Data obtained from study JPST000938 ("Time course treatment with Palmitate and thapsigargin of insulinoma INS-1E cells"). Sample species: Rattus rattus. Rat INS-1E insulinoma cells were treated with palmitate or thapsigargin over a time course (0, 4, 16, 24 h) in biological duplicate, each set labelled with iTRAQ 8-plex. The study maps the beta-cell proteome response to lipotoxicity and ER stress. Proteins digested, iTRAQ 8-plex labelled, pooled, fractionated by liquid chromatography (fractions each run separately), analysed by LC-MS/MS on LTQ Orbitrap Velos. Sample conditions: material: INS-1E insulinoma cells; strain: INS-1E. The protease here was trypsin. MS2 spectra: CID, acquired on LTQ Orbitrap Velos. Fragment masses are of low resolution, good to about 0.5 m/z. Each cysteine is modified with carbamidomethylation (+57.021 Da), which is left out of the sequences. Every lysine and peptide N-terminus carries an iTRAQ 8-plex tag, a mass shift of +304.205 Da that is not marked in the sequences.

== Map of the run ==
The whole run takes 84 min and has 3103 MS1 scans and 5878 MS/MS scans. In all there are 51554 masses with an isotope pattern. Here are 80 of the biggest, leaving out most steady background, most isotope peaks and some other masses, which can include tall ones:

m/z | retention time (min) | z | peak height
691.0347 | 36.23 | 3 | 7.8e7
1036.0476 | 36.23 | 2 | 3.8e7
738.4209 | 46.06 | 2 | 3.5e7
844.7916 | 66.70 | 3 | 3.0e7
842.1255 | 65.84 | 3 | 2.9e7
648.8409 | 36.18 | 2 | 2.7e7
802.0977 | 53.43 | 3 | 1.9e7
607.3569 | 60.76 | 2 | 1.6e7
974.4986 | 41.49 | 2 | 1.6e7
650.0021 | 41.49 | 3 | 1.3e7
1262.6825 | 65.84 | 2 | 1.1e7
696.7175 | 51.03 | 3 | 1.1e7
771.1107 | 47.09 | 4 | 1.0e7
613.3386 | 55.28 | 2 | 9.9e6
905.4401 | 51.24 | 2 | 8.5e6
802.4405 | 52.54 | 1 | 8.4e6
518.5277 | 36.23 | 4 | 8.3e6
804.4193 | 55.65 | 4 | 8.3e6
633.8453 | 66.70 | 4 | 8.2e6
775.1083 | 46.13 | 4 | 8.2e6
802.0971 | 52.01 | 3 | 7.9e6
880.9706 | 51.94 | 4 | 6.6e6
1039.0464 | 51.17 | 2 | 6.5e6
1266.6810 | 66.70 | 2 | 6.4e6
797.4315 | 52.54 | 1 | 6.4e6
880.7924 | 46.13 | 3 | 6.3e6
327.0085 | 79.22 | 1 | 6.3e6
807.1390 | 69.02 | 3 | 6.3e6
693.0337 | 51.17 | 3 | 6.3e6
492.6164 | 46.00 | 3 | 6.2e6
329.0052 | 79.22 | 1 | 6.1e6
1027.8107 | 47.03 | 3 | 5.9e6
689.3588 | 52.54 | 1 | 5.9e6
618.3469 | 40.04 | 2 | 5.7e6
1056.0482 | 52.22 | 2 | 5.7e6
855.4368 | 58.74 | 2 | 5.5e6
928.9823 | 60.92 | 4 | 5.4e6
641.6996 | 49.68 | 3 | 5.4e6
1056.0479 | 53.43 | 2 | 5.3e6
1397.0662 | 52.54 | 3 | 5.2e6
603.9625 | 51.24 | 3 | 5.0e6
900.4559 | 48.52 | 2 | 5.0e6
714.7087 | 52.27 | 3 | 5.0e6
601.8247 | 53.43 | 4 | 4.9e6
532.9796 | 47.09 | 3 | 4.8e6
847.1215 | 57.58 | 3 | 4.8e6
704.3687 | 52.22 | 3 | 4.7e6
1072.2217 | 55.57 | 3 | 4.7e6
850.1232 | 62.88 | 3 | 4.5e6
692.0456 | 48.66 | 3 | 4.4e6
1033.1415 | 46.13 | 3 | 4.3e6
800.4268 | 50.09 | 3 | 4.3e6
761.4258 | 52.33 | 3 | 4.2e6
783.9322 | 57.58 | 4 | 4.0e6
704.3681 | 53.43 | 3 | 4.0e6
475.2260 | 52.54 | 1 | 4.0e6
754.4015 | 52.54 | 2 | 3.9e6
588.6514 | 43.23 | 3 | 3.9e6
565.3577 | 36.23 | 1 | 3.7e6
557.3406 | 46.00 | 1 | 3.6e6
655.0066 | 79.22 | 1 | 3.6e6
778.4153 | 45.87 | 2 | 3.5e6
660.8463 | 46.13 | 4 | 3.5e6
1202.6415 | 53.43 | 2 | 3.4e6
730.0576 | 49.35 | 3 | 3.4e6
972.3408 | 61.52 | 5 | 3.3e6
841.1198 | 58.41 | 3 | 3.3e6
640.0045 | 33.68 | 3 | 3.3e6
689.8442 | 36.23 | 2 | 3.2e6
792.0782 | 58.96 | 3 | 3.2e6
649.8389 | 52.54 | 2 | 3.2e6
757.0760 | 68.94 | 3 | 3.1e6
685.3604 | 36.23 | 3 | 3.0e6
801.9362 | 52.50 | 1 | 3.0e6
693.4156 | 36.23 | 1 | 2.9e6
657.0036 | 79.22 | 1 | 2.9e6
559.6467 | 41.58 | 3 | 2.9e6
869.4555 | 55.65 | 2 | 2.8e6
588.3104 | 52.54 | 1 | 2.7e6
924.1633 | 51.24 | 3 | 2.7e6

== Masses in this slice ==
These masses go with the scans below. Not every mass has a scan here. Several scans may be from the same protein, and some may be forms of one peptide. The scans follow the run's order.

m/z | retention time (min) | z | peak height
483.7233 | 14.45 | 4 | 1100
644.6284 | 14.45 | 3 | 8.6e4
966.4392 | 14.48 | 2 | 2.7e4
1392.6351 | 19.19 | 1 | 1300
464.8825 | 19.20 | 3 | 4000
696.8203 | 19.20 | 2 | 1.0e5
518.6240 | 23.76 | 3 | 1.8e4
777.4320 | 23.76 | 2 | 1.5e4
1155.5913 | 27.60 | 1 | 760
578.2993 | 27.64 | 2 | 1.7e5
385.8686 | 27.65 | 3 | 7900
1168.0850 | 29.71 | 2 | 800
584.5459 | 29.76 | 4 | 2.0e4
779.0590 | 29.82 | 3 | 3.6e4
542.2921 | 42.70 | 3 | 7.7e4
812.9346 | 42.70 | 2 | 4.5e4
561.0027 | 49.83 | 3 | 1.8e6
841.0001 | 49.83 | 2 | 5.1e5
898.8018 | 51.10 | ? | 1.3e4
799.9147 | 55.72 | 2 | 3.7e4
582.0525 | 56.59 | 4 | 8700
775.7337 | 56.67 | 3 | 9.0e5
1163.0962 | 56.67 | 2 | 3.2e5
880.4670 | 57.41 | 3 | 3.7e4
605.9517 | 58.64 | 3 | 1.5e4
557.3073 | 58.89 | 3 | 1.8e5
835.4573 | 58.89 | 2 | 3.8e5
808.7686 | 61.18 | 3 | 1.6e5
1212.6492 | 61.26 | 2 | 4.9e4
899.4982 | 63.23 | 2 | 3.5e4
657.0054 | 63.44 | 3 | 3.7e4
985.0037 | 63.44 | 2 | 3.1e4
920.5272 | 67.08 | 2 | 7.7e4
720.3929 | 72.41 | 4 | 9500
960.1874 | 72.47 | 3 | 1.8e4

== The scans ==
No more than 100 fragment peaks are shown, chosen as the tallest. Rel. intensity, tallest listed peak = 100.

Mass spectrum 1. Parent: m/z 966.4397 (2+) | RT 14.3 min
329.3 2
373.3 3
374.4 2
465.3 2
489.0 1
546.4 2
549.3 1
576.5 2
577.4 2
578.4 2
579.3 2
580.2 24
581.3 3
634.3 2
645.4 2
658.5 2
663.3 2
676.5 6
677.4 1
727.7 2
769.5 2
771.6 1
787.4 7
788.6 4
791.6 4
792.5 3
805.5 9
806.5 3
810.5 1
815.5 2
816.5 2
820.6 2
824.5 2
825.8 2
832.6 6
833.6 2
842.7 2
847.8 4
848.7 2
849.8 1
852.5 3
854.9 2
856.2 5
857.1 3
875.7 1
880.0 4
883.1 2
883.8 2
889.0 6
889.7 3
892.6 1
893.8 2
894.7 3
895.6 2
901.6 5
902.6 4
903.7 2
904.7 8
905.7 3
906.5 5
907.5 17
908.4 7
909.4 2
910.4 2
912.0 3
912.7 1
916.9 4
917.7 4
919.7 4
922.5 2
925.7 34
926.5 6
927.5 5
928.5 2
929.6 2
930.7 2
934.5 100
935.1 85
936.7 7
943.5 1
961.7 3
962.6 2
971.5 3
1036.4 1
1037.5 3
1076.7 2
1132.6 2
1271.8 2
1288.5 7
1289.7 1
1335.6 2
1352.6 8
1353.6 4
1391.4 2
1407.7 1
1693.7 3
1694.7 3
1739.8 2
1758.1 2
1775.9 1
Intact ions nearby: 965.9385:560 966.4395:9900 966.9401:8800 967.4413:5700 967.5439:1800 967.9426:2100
Peak labels: 832.6 is y7+, 961.7 is y8+ +E, 1352.6 is y11+ +M(ox)ED, 465.3 is b1+ +C, 580.2 is b2+ +D, 856.2 is b4+ +M(ox)E, 971.5 is b5+ +D, 373.3 is y3-H2O+, 658.5 is y6-H2O+, 581.3 is b2+ iso1, 833.6 is y7+ iso1, 857.1 is b4+ iso1, 962.6 is y8+ iso1, 1353.6 is y11+ iso1
Candidate: CDM(ox)EDERVVSSER (0.90)
From: Ras-related protein Rab-3A (Rab3a, P63012, Rattus norvegicus)

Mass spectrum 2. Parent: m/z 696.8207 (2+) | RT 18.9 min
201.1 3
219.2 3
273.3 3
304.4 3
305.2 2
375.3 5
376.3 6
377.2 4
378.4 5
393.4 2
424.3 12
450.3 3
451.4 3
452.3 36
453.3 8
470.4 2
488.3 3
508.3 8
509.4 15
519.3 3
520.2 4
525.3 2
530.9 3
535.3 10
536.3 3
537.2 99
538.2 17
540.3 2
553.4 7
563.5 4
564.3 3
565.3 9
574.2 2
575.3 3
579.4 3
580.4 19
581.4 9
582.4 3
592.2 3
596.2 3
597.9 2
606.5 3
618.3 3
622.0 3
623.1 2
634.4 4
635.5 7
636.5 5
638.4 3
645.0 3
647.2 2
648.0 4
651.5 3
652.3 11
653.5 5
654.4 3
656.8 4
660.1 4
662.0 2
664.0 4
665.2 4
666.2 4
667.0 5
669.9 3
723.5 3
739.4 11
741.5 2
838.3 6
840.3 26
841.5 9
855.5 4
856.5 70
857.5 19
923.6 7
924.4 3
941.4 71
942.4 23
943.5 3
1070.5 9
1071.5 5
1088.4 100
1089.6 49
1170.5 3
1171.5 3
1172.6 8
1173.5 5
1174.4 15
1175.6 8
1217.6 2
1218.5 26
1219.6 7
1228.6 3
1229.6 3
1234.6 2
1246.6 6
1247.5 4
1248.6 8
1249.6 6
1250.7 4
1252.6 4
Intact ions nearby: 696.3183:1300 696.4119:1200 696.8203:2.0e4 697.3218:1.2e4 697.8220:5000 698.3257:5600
Peak labels: 450.3 is y3+ +CDR, 537.2 is y4+ +S, 652.3 is y5+ +D, 739.4 is y6+ +S, 840.3 is y7+ +T, 941.4 is y8+ +T, 452.3 is b1+ +F, 553.4 is b2+ +T, 741.5 is b4+ +TS, 856.5 is b5+ +D, 943.5 is b6+ +S, 1218.5 is b8+ +CD, 519.3 is y4-H2O+, 520.2 is y4-NH3+, 535.3 is b2-H2O+, 723.5 is b4-H2O+, 424.3 is a1+, 453.3 is b1+ iso1, 536.3 is b2-H2O+ iso1, 538.2 is y4+ iso1, 653.5 is y5+ iso1, 841.5 is y7+ iso1, 857.5 is b5+ iso1, 942.4 is y8+ iso1, 1219.6 is b8+ iso1
Candidate: FTTSDSCDR (0.99)
From: TLE family member 5 (Tle5, P63003, Rattus norvegicus)

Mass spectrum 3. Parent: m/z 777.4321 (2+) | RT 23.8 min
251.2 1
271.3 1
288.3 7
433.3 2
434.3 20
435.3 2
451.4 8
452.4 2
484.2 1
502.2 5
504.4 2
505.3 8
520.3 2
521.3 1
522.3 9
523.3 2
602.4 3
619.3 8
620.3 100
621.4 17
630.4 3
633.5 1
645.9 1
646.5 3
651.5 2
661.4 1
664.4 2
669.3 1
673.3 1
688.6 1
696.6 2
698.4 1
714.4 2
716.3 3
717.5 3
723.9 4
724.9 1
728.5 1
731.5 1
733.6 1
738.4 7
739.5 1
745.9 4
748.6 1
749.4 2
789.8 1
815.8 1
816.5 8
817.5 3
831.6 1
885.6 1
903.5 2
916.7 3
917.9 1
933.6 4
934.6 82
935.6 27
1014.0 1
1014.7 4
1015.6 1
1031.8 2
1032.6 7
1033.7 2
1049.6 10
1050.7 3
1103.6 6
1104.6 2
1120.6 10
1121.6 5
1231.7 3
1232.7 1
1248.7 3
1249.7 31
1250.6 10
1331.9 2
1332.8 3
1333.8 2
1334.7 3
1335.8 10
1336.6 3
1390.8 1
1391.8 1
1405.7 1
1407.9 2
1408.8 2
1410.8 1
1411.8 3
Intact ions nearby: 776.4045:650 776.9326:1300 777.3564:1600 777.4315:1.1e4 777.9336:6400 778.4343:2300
Peak labels: 451.4 is y1+ +K, 522.3 is y2+ +A, 651.5 is y3+ +E, 738.4 is y4+ +S, 934.6 is y6+ +PV, 1049.6 is y7+ +D, 1120.6 is y8+ +A, 434.3 is b1+ +E, 505.3 is b2+ +A, 620.3 is b3+ +D, 816.5 is b5+ +PV, 903.5 is b6+ +S, 433.3 is y1-H2O+, 916.7 is y6-H2O+, 602.4 is b3-H2O+, 1014.7 is b7-H2O+, 435.3 is b1+ iso1, 452.4 is y1+ iso1, 523.3 is y2+ iso1, 621.4 is b3+ iso1, 739.5 is y4+ iso1, 817.5 is b5+ iso1, 917.9 is y6-H2O+ iso1, 935.6 is y6+ iso1, 1015.6 is b7-H2O+ iso1, 1050.7 is y7+ iso1, 1121.6 is y8+ iso1
Candidate: EADPVSEAK (0.99)
From: Formin-binding protein 4 (Fnbp4, A6HN70, Rattus norvegicus)

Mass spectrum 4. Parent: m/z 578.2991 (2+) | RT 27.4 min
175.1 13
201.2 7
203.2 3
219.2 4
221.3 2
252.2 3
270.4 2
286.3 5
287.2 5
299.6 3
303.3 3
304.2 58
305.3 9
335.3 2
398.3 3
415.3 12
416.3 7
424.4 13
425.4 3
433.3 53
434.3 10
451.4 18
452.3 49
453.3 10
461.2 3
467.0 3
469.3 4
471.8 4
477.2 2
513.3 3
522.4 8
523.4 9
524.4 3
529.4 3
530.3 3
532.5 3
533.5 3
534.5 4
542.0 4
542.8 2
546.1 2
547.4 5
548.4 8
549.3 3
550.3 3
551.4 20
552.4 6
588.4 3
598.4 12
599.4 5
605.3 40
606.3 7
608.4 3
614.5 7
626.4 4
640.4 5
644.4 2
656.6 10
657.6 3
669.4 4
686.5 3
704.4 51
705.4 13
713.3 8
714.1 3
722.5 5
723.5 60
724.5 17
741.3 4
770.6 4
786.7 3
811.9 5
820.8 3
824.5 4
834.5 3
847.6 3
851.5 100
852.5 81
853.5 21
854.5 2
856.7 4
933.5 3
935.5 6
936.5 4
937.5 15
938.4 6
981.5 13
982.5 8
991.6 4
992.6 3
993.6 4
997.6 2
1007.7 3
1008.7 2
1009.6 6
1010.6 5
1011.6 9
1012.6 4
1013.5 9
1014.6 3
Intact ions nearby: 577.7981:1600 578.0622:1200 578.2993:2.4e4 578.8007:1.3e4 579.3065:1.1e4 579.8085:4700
Peak labels: 175.1 is y1+ +R, 304.2 is y2+ +E, 433.3 is y3+ +E, 548.4 is y4+ +D, 605.3 is y5+ +G, 704.4 is y6+ +V, 452.3 is b1+ +F, 551.4 is b2+ +V, 608.4 is b3+ +G, 723.5 is b4+ +D, 981.5 is b6+ +EE, 415.3 is y3-H2O+, 533.5 is b2-H2O+, 834.5 is b5-H2O+, 424.4 is a1+, 523.4 is a2+, 434.3 is y3+ iso1, 453.3 is b1+ iso1, 549.3 is y4+ iso1, 552.4 is b2+ iso1, 606.3 is y5+ iso1, 724.5 is b4+ iso1, 982.5 is b6+ iso1
Candidate: FVGDEER (0.98)
From: RCG25289 (Epm2aip1, A6I3J2, Rattus norvegicus)

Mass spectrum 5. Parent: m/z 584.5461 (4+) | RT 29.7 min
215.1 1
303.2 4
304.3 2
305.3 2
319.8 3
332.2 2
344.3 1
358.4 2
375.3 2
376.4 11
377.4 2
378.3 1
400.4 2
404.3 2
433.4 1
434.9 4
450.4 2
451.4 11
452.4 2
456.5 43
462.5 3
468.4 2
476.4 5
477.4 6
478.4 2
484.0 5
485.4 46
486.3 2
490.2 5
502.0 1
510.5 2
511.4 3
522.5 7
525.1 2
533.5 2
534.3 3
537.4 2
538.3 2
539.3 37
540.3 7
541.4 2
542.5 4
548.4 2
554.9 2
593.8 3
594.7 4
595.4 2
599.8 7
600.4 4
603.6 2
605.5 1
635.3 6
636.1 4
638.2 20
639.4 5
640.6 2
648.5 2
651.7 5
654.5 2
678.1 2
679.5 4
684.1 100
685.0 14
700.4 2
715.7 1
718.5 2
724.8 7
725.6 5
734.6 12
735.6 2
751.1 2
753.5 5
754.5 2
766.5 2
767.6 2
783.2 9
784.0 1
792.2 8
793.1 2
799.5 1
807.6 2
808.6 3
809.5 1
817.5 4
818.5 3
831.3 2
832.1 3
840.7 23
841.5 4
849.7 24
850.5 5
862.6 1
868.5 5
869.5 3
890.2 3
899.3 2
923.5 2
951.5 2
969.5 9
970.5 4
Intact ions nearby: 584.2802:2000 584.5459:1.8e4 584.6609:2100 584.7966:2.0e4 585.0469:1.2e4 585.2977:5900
Peak labels: 375.3 is y3+ +AER, 684.1 is y9++, 456.5 is y9+++, 734.6 is y10++ +T, 792.2 is y11++ +D, 849.7 is y12++ +D, 376.4 is b1+ +A, 539.3 is b2+ +Y, 638.2 is b3+ +V, 753.5 is b4+ +D, 868.5 is b5+ +D, 969.5 is b6+ +T, 485.4 is b6++, 783.2 is y11-H2O++, 951.5 is b6-H2O+, 511.4 is a2+, 377.4 is b1+ iso1, 540.3 is b2+ iso1, 639.4 is b3+ iso1, 754.5 is b4+ iso1, 869.5 is b5+ iso1, 970.5 is b6+ iso1
Candidate: AYVDDTPADEM(ox)KAER (0.99)
From: Bifunctional glutamate/proline--tRNA ligase (Eprs1, A0A8I6GJ92, Rattus norvegicus)

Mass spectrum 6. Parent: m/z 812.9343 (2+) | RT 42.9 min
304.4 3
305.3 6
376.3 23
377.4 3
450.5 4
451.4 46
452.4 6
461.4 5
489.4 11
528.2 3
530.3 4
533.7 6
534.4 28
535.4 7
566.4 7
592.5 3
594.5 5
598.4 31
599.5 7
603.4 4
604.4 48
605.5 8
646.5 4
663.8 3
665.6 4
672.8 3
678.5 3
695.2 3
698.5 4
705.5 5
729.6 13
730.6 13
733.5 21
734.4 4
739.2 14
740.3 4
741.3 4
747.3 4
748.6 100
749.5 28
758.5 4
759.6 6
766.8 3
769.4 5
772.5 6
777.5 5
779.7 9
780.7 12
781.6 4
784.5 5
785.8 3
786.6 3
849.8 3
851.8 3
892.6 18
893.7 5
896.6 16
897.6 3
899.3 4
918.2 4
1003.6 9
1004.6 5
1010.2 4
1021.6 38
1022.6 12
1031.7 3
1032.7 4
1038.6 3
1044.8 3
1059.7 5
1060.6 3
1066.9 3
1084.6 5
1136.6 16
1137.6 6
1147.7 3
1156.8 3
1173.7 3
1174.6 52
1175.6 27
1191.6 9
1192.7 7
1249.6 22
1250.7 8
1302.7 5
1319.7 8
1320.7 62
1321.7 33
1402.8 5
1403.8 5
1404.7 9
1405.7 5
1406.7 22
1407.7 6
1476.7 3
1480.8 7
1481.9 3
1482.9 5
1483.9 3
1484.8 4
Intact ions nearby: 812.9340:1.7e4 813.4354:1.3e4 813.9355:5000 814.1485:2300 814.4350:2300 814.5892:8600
Peak labels: 451.4 is y1+ +K, 566.4 is y2+ +D, 729.6 is y3+ +Y, 892.6 is y4+ +Y, 1021.6 is y5+ +E, 1136.6 is y6+ +D, 1249.6 is y7+ +L, 376.3 is b1+ +A, 489.4 is b2+ +L, 604.4 is b3+ +D, 733.5 is b4+ +E, 896.6 is b5+ +Y, 1059.7 is b6+ +Y, 1174.6 is b7+ +D, 1003.6 is y5-H2O+, 461.4 is a2+, 705.5 is a4+, 377.4 is b1+ iso1, 452.4 is y1+ iso1, 605.5 is b3+ iso1, 734.4 is b4+ iso1, 893.7 is y4+ iso1, 897.6 is b5+ iso1, 1022.6 is y5+ iso1, 1060.6 is b6+ iso1, 1137.6 is y6+ iso1, 1175.6 is b7+ iso1, 1250.7 is y7+ iso1
Candidate: ALDEYYDK (0.99)
From: V-type proton ATPase catalytic subunit A (Atp6v1a, A0A1W2Q641, Rattus norvegicus)

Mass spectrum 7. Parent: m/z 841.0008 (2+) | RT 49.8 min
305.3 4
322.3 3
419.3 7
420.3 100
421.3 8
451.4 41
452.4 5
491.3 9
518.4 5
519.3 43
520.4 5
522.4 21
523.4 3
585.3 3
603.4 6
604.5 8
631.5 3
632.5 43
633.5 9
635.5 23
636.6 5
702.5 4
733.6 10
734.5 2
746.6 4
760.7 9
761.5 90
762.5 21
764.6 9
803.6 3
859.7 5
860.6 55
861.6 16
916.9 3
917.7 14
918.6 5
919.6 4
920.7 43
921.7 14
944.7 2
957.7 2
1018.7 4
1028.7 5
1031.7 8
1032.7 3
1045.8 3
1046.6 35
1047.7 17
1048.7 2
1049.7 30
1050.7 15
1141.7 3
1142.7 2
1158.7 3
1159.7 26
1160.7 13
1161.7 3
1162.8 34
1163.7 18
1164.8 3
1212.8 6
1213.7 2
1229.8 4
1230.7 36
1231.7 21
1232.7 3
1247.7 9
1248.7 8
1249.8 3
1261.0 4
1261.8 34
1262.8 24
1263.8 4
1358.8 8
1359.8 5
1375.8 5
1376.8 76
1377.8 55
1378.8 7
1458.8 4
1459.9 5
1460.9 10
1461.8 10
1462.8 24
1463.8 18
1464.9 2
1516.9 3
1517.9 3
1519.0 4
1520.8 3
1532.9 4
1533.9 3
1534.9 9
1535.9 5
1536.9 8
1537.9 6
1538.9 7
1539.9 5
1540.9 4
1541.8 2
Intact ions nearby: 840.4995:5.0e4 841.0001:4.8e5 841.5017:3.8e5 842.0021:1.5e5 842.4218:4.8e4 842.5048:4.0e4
Peak labels: 451.4 is y1+ +K, 522.4 is y2+ +A, 635.5 is y3+ +L, 764.6 is y4+ +E, 920.7 is y6+ +VG, 1049.7 is y7+ +E, 1162.8 is y8+ +L, 1261.8 is y9+ +V, 631.5 is y9++, 420.3 is b1+ +D, 519.3 is b2+ +V, 632.5 is b3+ +L, 761.5 is b4+ +E, 860.6 is b5+ +V, 917.7 is b6+ +G, 1046.6 is b7+ +E, 1159.7 is b8+ +L, 1230.7 is b9+ +A, 746.6 is y4-H2O+, 803.6 is y5-H2O+, 1031.7 is y7-H2O+, 1028.7 is b7-H2O+, 1141.7 is b8-H2O+, 1212.8 is b9-H2O+, 491.3 is a2+, 604.5 is a3+, 733.6 is a4+, 1018.7 is a7+, 421.3 is b1+ iso1, 452.4 is y1+ iso1, 520.4 is b2+ iso1, 523.4 is y2+ iso1, 633.5 is b3+ iso1, 636.6 is y3+ iso1, 762.5 is b4+ iso1, 861.6 is b5+ iso1, 918.6 is b6+ iso1, 921.7 is y6+ iso1, 1047.7 is b7+ iso1, 1050.7 is y7+ iso1, 1142.7 is b8-H2O+ iso1, 1160.7 is b8+ iso1, 1163.7 is y8+ iso1, 1213.7 is b9-H2O+ iso1, 1231.7 is b9+ iso1, 1262.8 is y9+ iso1
Candidate: DVLEVGELAK (0.99)
From: N-alpha-acetyltransferase 50 (Naa50, A0A8I5ZQ10, Rattus norvegicus)

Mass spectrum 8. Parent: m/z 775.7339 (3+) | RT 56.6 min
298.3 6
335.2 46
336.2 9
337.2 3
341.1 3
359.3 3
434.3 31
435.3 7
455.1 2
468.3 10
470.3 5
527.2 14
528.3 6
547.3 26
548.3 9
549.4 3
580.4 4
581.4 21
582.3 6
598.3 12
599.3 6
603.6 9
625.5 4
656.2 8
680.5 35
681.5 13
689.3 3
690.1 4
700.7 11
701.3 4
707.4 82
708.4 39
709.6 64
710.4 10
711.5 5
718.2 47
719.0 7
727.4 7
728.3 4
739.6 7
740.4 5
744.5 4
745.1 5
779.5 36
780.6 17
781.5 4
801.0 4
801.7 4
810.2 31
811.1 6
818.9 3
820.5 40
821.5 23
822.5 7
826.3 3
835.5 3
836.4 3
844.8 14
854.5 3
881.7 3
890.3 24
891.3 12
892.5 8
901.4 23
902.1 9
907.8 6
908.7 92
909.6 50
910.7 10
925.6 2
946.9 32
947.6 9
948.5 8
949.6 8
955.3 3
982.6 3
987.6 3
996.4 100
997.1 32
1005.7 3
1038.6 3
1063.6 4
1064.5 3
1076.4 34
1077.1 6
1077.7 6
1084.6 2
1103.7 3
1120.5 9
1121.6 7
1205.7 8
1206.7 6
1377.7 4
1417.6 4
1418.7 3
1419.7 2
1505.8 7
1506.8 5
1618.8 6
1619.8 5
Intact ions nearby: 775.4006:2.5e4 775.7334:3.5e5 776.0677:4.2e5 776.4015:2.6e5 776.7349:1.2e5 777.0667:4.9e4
Peak labels: 335.2 is y2+ +CR, 434.3 is y3+ +V, 547.3 is y4+ +L, 707.4 is y5+ +C, 820.5 is y6+ +L, 948.5 is y8+ +GA, 1063.6 is y9+ +D, 1120.5 is y10+ +G, 625.5 is y11++ +E, 709.6 is y13++ +PA, 468.3 is b1+ +Y, 581.4 is b2+ +L, 680.5 is b3+ +V, 779.5 is b4+ +V, 908.7 is b5+ +E, 1005.7 is b6+ +P, 1205.7 is b8+ +AE, 603.6 is b8++, 1377.7 is b10+ +GD, 718.2 is b11++ +G, 1505.8 is b12+ +A, 1618.8 is b13+ +L, 810.2 is b13++, 890.3 is b14++ +C, 946.9 is b15++ +L, 996.4 is b16++ +V, 1076.4 is b17++ +C, 744.5 is b12-H2O++, 801.0 is b13-H2O++, 435.3 is y3+ iso1, 548.3 is y4+ iso1, 582.3 is b2+ iso1, 681.5 is b3+ iso1, 708.4 is y5+ iso1, 780.6 is b4+ iso1, 821.5 is y6+ iso1, 909.6 is b5+ iso1, 1064.5 is y9+ iso1, 1121.6 is y10+ iso1, 1206.7 is b8+ iso1, 1506.8 is b12+ iso1, 1619.8 is b13+ iso1
Candidate: YLVVEPAEGDGALCLVCR (0.99)
From: RCG25289 (Epm2aip1, A6I3J2, Rattus norvegicus)

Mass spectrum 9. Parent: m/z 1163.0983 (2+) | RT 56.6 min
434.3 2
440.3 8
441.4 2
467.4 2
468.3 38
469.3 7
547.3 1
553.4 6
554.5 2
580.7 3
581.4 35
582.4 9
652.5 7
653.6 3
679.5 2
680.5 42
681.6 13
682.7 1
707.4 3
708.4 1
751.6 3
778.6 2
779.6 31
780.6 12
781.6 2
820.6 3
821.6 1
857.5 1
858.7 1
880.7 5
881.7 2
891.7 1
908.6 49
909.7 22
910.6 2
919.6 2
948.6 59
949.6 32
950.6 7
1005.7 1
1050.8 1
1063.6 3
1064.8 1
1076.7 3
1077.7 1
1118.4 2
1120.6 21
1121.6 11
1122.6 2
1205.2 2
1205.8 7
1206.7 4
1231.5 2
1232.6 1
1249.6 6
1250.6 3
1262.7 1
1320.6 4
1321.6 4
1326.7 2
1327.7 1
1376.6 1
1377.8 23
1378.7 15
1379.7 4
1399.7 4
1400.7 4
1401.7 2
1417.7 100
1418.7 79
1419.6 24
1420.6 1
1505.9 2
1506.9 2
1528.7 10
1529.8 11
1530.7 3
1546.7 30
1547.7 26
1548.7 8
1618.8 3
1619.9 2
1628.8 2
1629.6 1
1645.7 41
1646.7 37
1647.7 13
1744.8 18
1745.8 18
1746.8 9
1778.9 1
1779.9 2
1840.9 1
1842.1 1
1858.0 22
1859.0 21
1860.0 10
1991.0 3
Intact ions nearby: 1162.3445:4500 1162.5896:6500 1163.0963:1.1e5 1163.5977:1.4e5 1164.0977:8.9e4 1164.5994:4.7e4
Same neutral mass as scan 8, in a different charge state and at about the same time. Recurring here: scan 8's b12+, b13+, y3+, y5+, y6+, y8+, y9+ and y10+.
Peak labels: 434.3 is y3+ +VCR, 707.4 is y5+ +CL, 820.6 is y6+ +L, 948.6 is y8+ +GA, 1063.6 is y9+ +D, 1120.6 is y10+ +G, 1249.6 is y11+ +E, 1320.6 is y12+ +A, 1417.7 is y13+ +P, 1546.7 is y14+ +E, 1645.7 is y15+ +V, 1744.8 is y16+ +V, 1858.0 is y17+ +L, 468.3 is b1+ +Y, 581.4 is b2+ +L, 680.5 is b3+ +V, 779.6 is b4+ +V, 908.6 is b5+ +E, 1076.7 is b7+ +PA, 1205.8 is b8+ +E, 1377.8 is b10+ +GD, 1505.9 is b12+ +GA, 1618.8 is b13+ +L, 1778.9 is b14+ +C, 1991.0 is b16+ +LV, 1399.7 is y13-H2O+, 1400.7 is y13-NH3+, 1528.7 is y14-H2O+, 1529.8 is y14-NH3+, 440.3 is a1+, 553.4 is a2+, 652.5 is a3+, 751.6 is a4+, 880.7 is a5+, 469.3 is b1+ iso1, 582.4 is b2+ iso1, 681.6 is b3+ iso1, 708.4 is y5+ iso1, 780.6 is b4+ iso1, 821.6 is y6+ iso1, 909.7 is b5+ iso1, 949.6 is y8+ iso1, 1064.8 is y9+ iso1, 1077.7 is b7+ iso1, 1121.6 is y10+ iso1, 1206.7 is b8+ iso1, 1250.6 is y11+ iso1, 1321.6 is y12+ iso1, 1378.7 is b10+ iso1, 1401.7 is y13-NH3+ iso1, 1418.7 is y13+ iso1, 1506.9 is b12+ iso1, 1530.7 is y14-NH3+ iso1, 1547.7 is y14+ iso1, 1619.9 is b13+ iso1, 1646.7 is y15+ iso1, 1745.8 is y16+ iso1, 1779.9 is b14+ iso1, 1859.0 is y17+ iso1
Candidate: YLVVEPAEGDGALCLVCR (0.99)
From: RCG25289 (Epm2aip1, A6I3J2, Rattus norvegicus)

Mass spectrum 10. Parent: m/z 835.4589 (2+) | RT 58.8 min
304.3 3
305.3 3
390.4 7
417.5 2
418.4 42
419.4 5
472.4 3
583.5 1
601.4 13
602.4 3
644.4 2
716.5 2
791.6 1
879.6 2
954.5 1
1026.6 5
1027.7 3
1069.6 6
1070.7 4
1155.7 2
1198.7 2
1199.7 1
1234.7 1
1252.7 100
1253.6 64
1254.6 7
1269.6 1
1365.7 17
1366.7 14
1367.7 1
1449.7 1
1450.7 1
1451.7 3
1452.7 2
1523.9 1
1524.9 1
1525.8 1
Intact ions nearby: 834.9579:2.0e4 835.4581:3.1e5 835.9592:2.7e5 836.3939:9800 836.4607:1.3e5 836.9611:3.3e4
Peak labels: 472.4 is y4+, 601.4 is y5+ +E, 879.6 is y7+ +YD, 1026.6 is y8+ +F, 1252.7 is y10+ +PE, 418.4 is b1+ +L, 644.4 is b3+ +PE, 791.6 is b4+ +F, 954.5 is b5+ +Y, 1069.6 is b6+ +D, 1198.7 is b7+ +E, 1234.7 is y10-H2O+, 1365.7 is b9-NH3+, 390.4 is a1+, 419.4 is b1+ iso1, 602.4 is y5+ iso1, 1027.7 is y8+ iso1, 1070.7 is b6+ iso1, 1199.7 is b7+ iso1, 1253.6 is y10+ iso1, 1366.7 is b9-NH3+ iso1
Candidate: LPEFYDEALLR (0.99)
From: Ubiquitin-protein ligase E3C (Ube3c, D3ZHB7, Rattus norvegicus)

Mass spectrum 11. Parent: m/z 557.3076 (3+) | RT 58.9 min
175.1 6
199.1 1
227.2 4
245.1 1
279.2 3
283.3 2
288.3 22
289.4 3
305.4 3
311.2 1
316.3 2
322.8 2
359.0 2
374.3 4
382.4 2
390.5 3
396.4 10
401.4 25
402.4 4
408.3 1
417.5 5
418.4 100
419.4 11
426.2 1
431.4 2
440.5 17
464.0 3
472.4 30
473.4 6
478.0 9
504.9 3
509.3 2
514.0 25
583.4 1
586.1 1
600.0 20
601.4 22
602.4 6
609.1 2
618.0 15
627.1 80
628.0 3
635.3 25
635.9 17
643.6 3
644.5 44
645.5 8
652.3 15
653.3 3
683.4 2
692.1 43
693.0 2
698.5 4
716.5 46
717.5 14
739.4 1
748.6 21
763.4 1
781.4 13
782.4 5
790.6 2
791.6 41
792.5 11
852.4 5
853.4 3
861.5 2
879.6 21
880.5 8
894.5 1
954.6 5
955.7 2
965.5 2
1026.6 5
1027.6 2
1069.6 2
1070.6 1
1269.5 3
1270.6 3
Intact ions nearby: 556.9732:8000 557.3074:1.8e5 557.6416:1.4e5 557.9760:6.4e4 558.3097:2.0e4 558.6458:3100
The same neutral mass as scan 10, at another charge and at about the same time. Shared peaks include scan 10's b3+, b4+, b5+, b6+, y4+, y5+, y7+ and y8+.
Peak labels: 175.1 is y1+ +R, 288.3 is y2+ +L, 401.4 is y3+ +L, 472.4 is y4+ +A, 601.4 is y5+ +E, 716.5 is y6+ +D, 879.6 is y7+ +Y, 440.5 is y7++, 1026.6 is y8+ +F, 514.0 is y8++, 627.1 is y10++ +PE, 418.4 is b1+ +L, 644.5 is b3+ +PE, 791.6 is b4+ +F, 396.4 is b4++, 954.6 is b5+ +Y, 478.0 is b5++, 1069.6 is b6+ +D, 600.0 is b7++ +E, 635.3 is b8++ +A, 692.1 is b9++ +L, 748.6 is b10++ +L, 698.5 is y6-H2O+, 504.9 is y8-H2O++, 618.0 is y10-H2O++, 402.4 is y3+ iso1, 419.4 is b1+ iso1, 473.4 is y4+ iso1, 602.4 is y5+ iso1, 645.5 is b3+ iso1, 717.5 is y6+ iso1, 792.5 is b4+ iso1, 880.5 is y7+ iso1, 955.7 is b5+ iso1, 1027.6 is y8+ iso1, 1070.6 is b6+ iso1
Candidate: LPEFYDEALLR (0.99)
From: Ubiquitin-protein ligase E3C (Ube3c, D3ZHB7, Rattus norvegicus)

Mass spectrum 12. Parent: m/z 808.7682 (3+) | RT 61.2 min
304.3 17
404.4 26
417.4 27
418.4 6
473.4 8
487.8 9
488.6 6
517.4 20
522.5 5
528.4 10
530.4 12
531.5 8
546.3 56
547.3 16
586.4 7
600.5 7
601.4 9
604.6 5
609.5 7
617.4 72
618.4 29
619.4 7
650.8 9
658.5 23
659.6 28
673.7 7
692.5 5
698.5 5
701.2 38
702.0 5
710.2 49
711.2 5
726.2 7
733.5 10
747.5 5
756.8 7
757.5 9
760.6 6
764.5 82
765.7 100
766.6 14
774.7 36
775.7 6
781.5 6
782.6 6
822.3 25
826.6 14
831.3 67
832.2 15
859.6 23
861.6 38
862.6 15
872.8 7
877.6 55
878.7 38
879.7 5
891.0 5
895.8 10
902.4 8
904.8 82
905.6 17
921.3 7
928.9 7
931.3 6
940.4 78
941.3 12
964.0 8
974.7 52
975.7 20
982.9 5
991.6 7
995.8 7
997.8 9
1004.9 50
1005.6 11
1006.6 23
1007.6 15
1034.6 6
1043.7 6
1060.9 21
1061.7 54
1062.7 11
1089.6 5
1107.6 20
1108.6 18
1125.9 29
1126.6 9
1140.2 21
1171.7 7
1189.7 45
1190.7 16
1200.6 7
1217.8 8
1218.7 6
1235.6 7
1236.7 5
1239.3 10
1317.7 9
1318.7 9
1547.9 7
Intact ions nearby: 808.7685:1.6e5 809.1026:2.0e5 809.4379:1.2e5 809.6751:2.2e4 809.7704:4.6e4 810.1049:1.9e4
Peak labels: 304.3 is y2+ +ER, 417.4 is y3+ +I, 546.3 is y4+ +E, 617.4 is y5+ +A, 764.5 is y6+ +F, 877.6 is y7+ +L, 1006.6 is y8+ +E, 1107.6 is y9+ +T, 1235.6 is y10+ +Q, 726.2 is y12++ +SQ, 404.4 is b1+ +V, 517.4 is b2+ +L, 604.6 is b3+ +S, 733.5 is b4+ +E, 861.6 is b5+ +Q, 974.7 is b6+ +L, 1061.7 is b7+ +S, 1189.7 is b8+ +Q, 1317.7 is b9+ +Q, 659.6 is b9++, 710.2 is b10++ +T, 1547.9 is b11+ +E, 774.7 is b11++, 831.3 is b12++ +L, 904.8 is b13++ +F, 940.4 is b14++ +A, 1004.9 is b15++ +E, 1125.9 is b17++ +IE, 528.4 is y4-H2O+, 747.5 is y6-NH3+, 859.6 is y7-H2O+, 1089.6 is y9-H2O+, 609.5 is y10-H2O++, 1043.7 is b7-H2O+, 1171.7 is b8-H2O+, 701.2 is b10-H2O++, 765.7 is b11-H2O++, 895.8 is b13-H2O++, 418.4 is y3+ iso1, 547.3 is y4+ iso1, 862.6 is b5+ iso1, 878.7 is y7+ iso1, 975.7 is b6+ iso1, 1007.6 is y8+ iso1, 1062.7 is b7+ iso1, 1108.6 is y9+ iso1, 1190.7 is b8+ iso1, 1236.7 is y10+ iso1, 1318.7 is b9+ iso1
Candidate: VLSEQLSQQTELFAEIER (0.99)
From: Microtubule-actin cross-linking factor 1 (Macf1, D3ZHV2, Rattus norvegicus)

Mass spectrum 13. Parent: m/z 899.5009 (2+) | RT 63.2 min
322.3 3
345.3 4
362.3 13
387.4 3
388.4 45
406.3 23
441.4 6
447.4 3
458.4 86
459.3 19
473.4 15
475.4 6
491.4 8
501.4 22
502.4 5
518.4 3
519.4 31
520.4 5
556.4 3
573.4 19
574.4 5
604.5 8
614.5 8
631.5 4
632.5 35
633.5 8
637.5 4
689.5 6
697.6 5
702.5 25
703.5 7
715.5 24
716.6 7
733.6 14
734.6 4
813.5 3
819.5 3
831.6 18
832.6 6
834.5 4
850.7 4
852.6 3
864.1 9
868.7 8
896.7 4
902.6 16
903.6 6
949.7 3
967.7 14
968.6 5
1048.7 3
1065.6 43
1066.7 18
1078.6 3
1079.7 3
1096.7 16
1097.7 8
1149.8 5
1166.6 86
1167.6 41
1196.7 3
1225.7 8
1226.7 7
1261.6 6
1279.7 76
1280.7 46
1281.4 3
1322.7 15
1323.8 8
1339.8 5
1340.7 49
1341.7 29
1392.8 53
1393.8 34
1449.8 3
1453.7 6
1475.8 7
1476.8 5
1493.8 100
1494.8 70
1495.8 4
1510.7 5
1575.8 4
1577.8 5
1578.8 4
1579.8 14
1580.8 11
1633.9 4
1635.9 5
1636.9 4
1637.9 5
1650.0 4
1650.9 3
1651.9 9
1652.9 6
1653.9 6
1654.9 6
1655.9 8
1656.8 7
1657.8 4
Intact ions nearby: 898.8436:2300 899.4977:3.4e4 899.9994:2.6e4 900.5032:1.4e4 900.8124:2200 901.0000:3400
Peak labels: 345.3 is y3+ +GLR, 458.4 is y4+ +L, 573.4 is y5+ +D, 702.5 is y6+ +E, 831.6 is y7+ +E, 902.6 is y8+ +A, 1065.6 is y9+ +Y, 1166.6 is y10+ +T, 1279.7 is y11+ +L, 1392.8 is y12+ +I, 406.3 is b1+ +T, 519.4 is b2+ +I, 632.5 is b3+ +L, 733.6 is b4+ +T, 896.7 is b5+ +Y, 967.7 is b6+ +A, 1096.7 is b7+ +E, 1225.7 is b8+ +E, 1340.7 is b9+ +D, 1453.7 is b10+ +L, 441.4 is y4-NH3+, 556.4 is y5-NH3+, 813.5 is y7-H2O+, 1261.6 is y11-H2O+, 501.4 is b2-H2O+, 614.5 is b3-H2O+, 715.5 is b4-H2O+, 949.7 is b6-H2O+, 1078.6 is b7-H2O+, 1322.7 is b9-H2O+, 491.4 is a2+, 604.5 is a3+, 459.3 is y4+ iso1, 502.4 is b2-H2O+ iso1, 520.4 is b2+ iso1, 574.4 is y5+ iso1, 633.5 is b3+ iso1, 703.5 is y6+ iso1, 716.6 is b4-H2O+ iso1, 734.6 is b4+ iso1, 832.6 is y7+ iso1, 903.6 is y8+ iso1, 968.6 is b6+ iso1, 1066.7 is y9+ iso1, 1079.7 is b7-H2O+ iso1, 1097.7 is b7+ iso1, 1167.6 is y10+ iso1, 1226.7 is b8+ iso1, 1280.7 is y11+ iso1, 1323.8 is b9-H2O+ iso1, 1341.7 is b9+ iso1, 1393.8 is y12+ iso1
Candidate: TILTYAEEDLGLR (0.99)
From: Dedicator of cytokinesis 6 (Dock6, A0A8I6ANH8, Rattus norvegicus)

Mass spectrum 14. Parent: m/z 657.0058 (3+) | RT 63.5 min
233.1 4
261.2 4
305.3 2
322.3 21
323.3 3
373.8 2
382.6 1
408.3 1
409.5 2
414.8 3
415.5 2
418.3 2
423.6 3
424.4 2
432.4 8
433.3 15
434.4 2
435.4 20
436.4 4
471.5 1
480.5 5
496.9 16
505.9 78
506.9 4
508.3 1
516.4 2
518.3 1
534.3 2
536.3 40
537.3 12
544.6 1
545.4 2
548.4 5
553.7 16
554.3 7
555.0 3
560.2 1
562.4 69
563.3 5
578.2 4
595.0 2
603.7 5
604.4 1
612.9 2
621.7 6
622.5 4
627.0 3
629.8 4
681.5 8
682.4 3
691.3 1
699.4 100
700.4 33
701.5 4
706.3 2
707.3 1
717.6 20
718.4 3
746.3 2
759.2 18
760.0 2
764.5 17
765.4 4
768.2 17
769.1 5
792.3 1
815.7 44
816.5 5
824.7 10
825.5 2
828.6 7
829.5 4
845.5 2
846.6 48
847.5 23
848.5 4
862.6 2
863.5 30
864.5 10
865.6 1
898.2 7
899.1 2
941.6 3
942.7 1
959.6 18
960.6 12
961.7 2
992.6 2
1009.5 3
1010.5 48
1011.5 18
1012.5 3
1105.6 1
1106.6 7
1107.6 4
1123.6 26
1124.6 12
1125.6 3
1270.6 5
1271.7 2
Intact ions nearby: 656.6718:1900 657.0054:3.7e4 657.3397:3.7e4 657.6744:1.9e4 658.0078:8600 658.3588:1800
Peak labels: 322.3 is y2+ +FR, 435.4 is y3+ +I, 536.3 is y4+ +T, 699.4 is y5+ +Y, 846.6 is y6+ +F, 959.6 is y7+ +L, 480.5 is y7++, 1106.6 is y8+ +M(ox), 433.3 is b1+ +Q, 534.3 is b2+ +T, 764.5 is b4+ +DD, 863.5 is b5+ +V, 1010.5 is b6+ +M(ox), 505.9 is b6++, 1123.6 is b7+ +L, 562.4 is b7++, 717.6 is b9++ +FY, 768.2 is b10++ +T, 824.7 is b11++ +I, 305.3 is y2-NH3+, 418.3 is y3-NH3+, 681.5 is y5-H2O+, 941.6 is y7-H2O+, 845.5 is b5-H2O+, 992.6 is b6-H2O+, 496.9 is b6-H2O++, 759.2 is b10-H2O++, 815.7 is b11-H2O++, 553.7 is y8++ or b7-H2O++, 434.4 is b1+ iso1, 436.4 is y3+ iso1, 537.3 is y4+ iso1, 700.4 is y5+ iso1, 765.4 is b4+ iso1, 847.5 is y6+ iso1, 864.5 is b5+ iso1, 942.7 is y7-H2O+ iso1, 960.6 is y7+ iso1, 1011.5 is b6+ iso1, 1107.6 is y8+ iso1, 1124.6 is b7+ iso1
Candidate: QTDDVM(ox)LFYTIFR (0.99)
From: Regulator of MON1-CCZ1 complex (Rmc1, Q5PPI8, Rattus norvegicus)

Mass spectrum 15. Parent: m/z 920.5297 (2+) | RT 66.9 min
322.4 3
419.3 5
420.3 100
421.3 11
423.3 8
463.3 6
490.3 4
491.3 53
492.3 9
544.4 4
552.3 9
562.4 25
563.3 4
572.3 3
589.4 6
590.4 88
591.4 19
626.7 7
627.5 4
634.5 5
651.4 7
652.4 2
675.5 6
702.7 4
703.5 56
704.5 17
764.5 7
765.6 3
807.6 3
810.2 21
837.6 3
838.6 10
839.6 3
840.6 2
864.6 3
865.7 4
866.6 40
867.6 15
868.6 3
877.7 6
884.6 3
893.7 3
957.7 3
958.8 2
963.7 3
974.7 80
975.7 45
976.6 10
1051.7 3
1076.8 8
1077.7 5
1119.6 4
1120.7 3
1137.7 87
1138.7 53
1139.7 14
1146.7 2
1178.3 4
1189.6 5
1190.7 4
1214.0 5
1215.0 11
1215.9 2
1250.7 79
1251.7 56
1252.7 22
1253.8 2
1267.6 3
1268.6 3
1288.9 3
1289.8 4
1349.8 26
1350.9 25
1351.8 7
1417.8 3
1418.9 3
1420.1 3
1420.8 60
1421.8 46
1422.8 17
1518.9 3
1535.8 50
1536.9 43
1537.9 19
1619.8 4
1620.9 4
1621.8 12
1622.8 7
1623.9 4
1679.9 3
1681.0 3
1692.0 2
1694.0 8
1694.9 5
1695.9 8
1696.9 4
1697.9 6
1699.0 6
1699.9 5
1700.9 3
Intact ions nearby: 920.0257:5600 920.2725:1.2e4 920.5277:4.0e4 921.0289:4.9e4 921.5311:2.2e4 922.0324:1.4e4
Peak labels: 423.3 is y3+ +FTR, 552.3 is y4+ +E, 651.4 is y5+ +V, 764.5 is y6+ +L, 877.7 is y7+ +I, 974.7 is y8+ +P, 1137.7 is y9+ +Y, 1250.7 is y10+ +I, 1349.8 is y11+ +V, 1420.8 is y12+ +A, 420.3 is b1+ +D, 491.3 is b2+ +A, 590.4 is b3+ +V, 703.5 is b4+ +I, 866.6 is b5+ +Y, 963.7 is b6+ +P, 1076.8 is b7+ +I, 1288.9 is b9+ +LV, 1417.8 is b10+ +E, 1119.6 is y9-H2O+, 572.3 is b3-H2O+, 463.3 is a2+, 562.4 is a3+, 838.6 is a5+, 421.3 is b1+ iso1, 492.3 is b2+ iso1, 591.4 is b3+ iso1, 652.4 is y5+ iso1, 704.5 is b4+ iso1, 765.6 is y6+ iso1, 867.6 is b5+ iso1, 975.7 is y8+ iso1, 1077.7 is b7+ iso1, 1138.7 is y9+ iso1, 1251.7 is y10+ iso1, 1350.9 is y11+ iso1, 1418.9 is b10+ iso1, 1421.8 is y12+ iso1
Candidate: DAVIYPILVEFTR (0.99)
From: Hypoxia up-regulated protein 1 (Hyou1, Q63617, Rattus norvegicus)

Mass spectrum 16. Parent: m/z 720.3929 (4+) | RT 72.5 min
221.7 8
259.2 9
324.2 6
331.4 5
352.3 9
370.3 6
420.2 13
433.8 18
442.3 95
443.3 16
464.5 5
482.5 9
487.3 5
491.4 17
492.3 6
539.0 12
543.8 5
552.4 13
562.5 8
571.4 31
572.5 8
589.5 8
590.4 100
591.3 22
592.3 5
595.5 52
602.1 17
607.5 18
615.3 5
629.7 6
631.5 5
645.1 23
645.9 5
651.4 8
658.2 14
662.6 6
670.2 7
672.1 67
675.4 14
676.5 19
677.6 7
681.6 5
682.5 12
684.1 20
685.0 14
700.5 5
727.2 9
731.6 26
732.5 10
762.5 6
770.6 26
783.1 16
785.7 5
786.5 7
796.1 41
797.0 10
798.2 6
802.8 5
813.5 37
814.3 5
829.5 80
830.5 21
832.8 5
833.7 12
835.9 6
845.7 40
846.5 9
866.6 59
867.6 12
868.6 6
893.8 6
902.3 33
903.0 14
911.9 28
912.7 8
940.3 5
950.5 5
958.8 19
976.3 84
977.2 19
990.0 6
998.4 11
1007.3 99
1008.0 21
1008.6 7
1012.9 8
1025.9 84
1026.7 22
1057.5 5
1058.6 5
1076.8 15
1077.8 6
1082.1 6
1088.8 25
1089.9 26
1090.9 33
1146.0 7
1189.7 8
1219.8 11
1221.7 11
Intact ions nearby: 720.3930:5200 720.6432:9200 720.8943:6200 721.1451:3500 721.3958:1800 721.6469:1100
Against scan 15, the neutral mass is about 1038.50 Da heavier. The peaks in common include scan 15's b1+, b2+, b3+, b5+ and b7+.
Peak labels: 442.3 is y4+, 221.7 is y4++, 571.4 is y5+ +E, 829.5 is y7+ +EE, 1057.5 is y9+ +EV, 607.5 is y10++ +R, 658.2 is y11++ +T, 731.6 is y12++ +F, 796.1 is y13++ +E, 845.7 is y14++ +V, 902.3 is y15++ +L, 958.8 is y16++ +I, 1007.3 is y17++ +P, 672.1 is y17+++, 1088.8 is y18++ +Y, 420.2 is b1+ +D, 491.4 is b2+ +A, 590.4 is b3+ +V, 866.6 is b5+ +IY, 1076.8 is b7+ +PI, 539.0 is b7++, 1189.7 is b8+ +L, 595.5 is b8++, 783.1 is b11++ +VEF, 833.7 is b12++ +T, 911.9 is b13++ +R, 976.3 is b14++ +E, 1025.9 is b15++ +V, 1058.6 is b7-H2O+, 562.5 is a3+, 443.3 is y4+ iso1, 492.3 is b2+ iso1, 572.5 is y5+ iso1, 591.3 is b3+ iso1, 830.5 is y7+ iso1, 867.6 is b5+ iso1, 1077.8 is b7+ iso1
Candidate: DAVIYPILVEFTREVEEEPGLR (0.99)
From: Hypoxia up-regulated protein 1 (Hyou1, Q63617, Rattus norvegicus)

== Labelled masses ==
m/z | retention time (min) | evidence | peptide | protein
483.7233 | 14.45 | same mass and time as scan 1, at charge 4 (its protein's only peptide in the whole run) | CDM(ox)EDERVVSSER | Rab3a (rests on one peptide)
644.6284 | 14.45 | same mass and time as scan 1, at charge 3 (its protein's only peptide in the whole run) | CDM(ox)EDERVVSSER | Rab3a (rests on one peptide)
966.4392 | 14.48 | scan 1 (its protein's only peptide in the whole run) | CDM(ox)EDERVVSSER | Rab3a (rests on one peptide)
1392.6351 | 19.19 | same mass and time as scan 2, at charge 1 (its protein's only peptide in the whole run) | FTTSDSCDR | Tle5 (rests on one peptide)
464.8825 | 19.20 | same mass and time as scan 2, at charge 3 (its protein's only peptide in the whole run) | FTTSDSCDR | Tle5 (rests on one peptide)
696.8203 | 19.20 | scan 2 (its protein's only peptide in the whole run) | FTTSDSCDR | Tle5 (rests on one peptide)
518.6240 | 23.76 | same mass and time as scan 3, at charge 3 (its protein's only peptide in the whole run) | EADPVSEAK | Fnbp4 (rests on one peptide)
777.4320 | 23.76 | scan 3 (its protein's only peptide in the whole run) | EADPVSEAK | Fnbp4 (rests on one peptide)
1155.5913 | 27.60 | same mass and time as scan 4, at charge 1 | FVGDEER | Epm2aip1
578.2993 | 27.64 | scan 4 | FVGDEER | Epm2aip1
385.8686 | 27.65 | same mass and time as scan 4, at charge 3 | FVGDEER | Epm2aip1
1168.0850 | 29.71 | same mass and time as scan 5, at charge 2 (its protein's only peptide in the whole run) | AYVDDTPADEM(ox)KAER | Eprs1 (rests on one peptide)
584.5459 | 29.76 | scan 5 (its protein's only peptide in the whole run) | AYVDDTPADEM(ox)KAER | Eprs1 (rests on one peptide)
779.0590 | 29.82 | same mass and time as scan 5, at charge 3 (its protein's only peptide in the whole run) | AYVDDTPADEM(ox)KAER | Eprs1 (rests on one peptide)
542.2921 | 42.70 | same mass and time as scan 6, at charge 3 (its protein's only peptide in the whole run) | ALDEYYDK | Atp6v1a (rests on one peptide)
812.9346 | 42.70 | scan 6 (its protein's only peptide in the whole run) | ALDEYYDK | Atp6v1a (rests on one peptide)
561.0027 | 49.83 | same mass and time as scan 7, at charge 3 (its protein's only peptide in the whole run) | DVLEVGELAK | Naa50 (rests on one peptide)
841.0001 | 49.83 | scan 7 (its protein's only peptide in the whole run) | DVLEVGELAK | Naa50 (rests on one peptide)
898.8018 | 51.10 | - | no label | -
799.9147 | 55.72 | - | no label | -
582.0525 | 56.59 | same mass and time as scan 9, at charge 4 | YLVVEPAEGDGALCLVCR | Epm2aip1
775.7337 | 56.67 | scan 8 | YLVVEPAEGDGALCLVCR | Epm2aip1
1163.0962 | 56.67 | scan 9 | YLVVEPAEGDGALCLVCR | Epm2aip1
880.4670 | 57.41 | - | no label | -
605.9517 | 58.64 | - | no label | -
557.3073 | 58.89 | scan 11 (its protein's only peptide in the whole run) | LPEFYDEALLR | Ube3c (rests on one peptide)
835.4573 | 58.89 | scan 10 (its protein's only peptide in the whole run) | LPEFYDEALLR | Ube3c (rests on one peptide)
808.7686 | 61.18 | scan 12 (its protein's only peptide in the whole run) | VLSEQLSQQTELFAEIER | Macf1 (rests on one peptide)
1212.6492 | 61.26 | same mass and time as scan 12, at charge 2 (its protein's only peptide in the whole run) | VLSEQLSQQTELFAEIER | Macf1 (rests on one peptide)
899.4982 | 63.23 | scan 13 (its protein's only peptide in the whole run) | TILTYAEEDLGLR | Dock6 (rests on one peptide)
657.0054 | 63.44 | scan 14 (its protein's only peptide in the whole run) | QTDDVM(ox)LFYTIFR | Rmc1 (rests on one peptide)
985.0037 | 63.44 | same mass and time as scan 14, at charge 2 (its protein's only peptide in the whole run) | QTDDVM(ox)LFYTIFR | Rmc1 (rests on one peptide)
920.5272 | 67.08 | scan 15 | DAVIYPILVEFTR | Hyou1
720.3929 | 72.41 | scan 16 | DAVIYPILVEFTREVEEEPGLR | Hyou1
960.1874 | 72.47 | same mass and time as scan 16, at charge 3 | DAVIYPILVEFTREVEEEPGLR | Hyou1

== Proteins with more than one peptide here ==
- Scans 4, 8 and 9: 2 peptides of RCG25289 (Epm2aip1, A6I3J2, Rattus norvegicus). These scans cover residues 26-43 and 68-74 of its 640 residues.
- Scans 15 and 16: 2 peptides of Hypoxia up-regulated protein 1 (Hyou1, Q63617, Rattus norvegicus). These scans cover residues 439-460 of its 999 residues.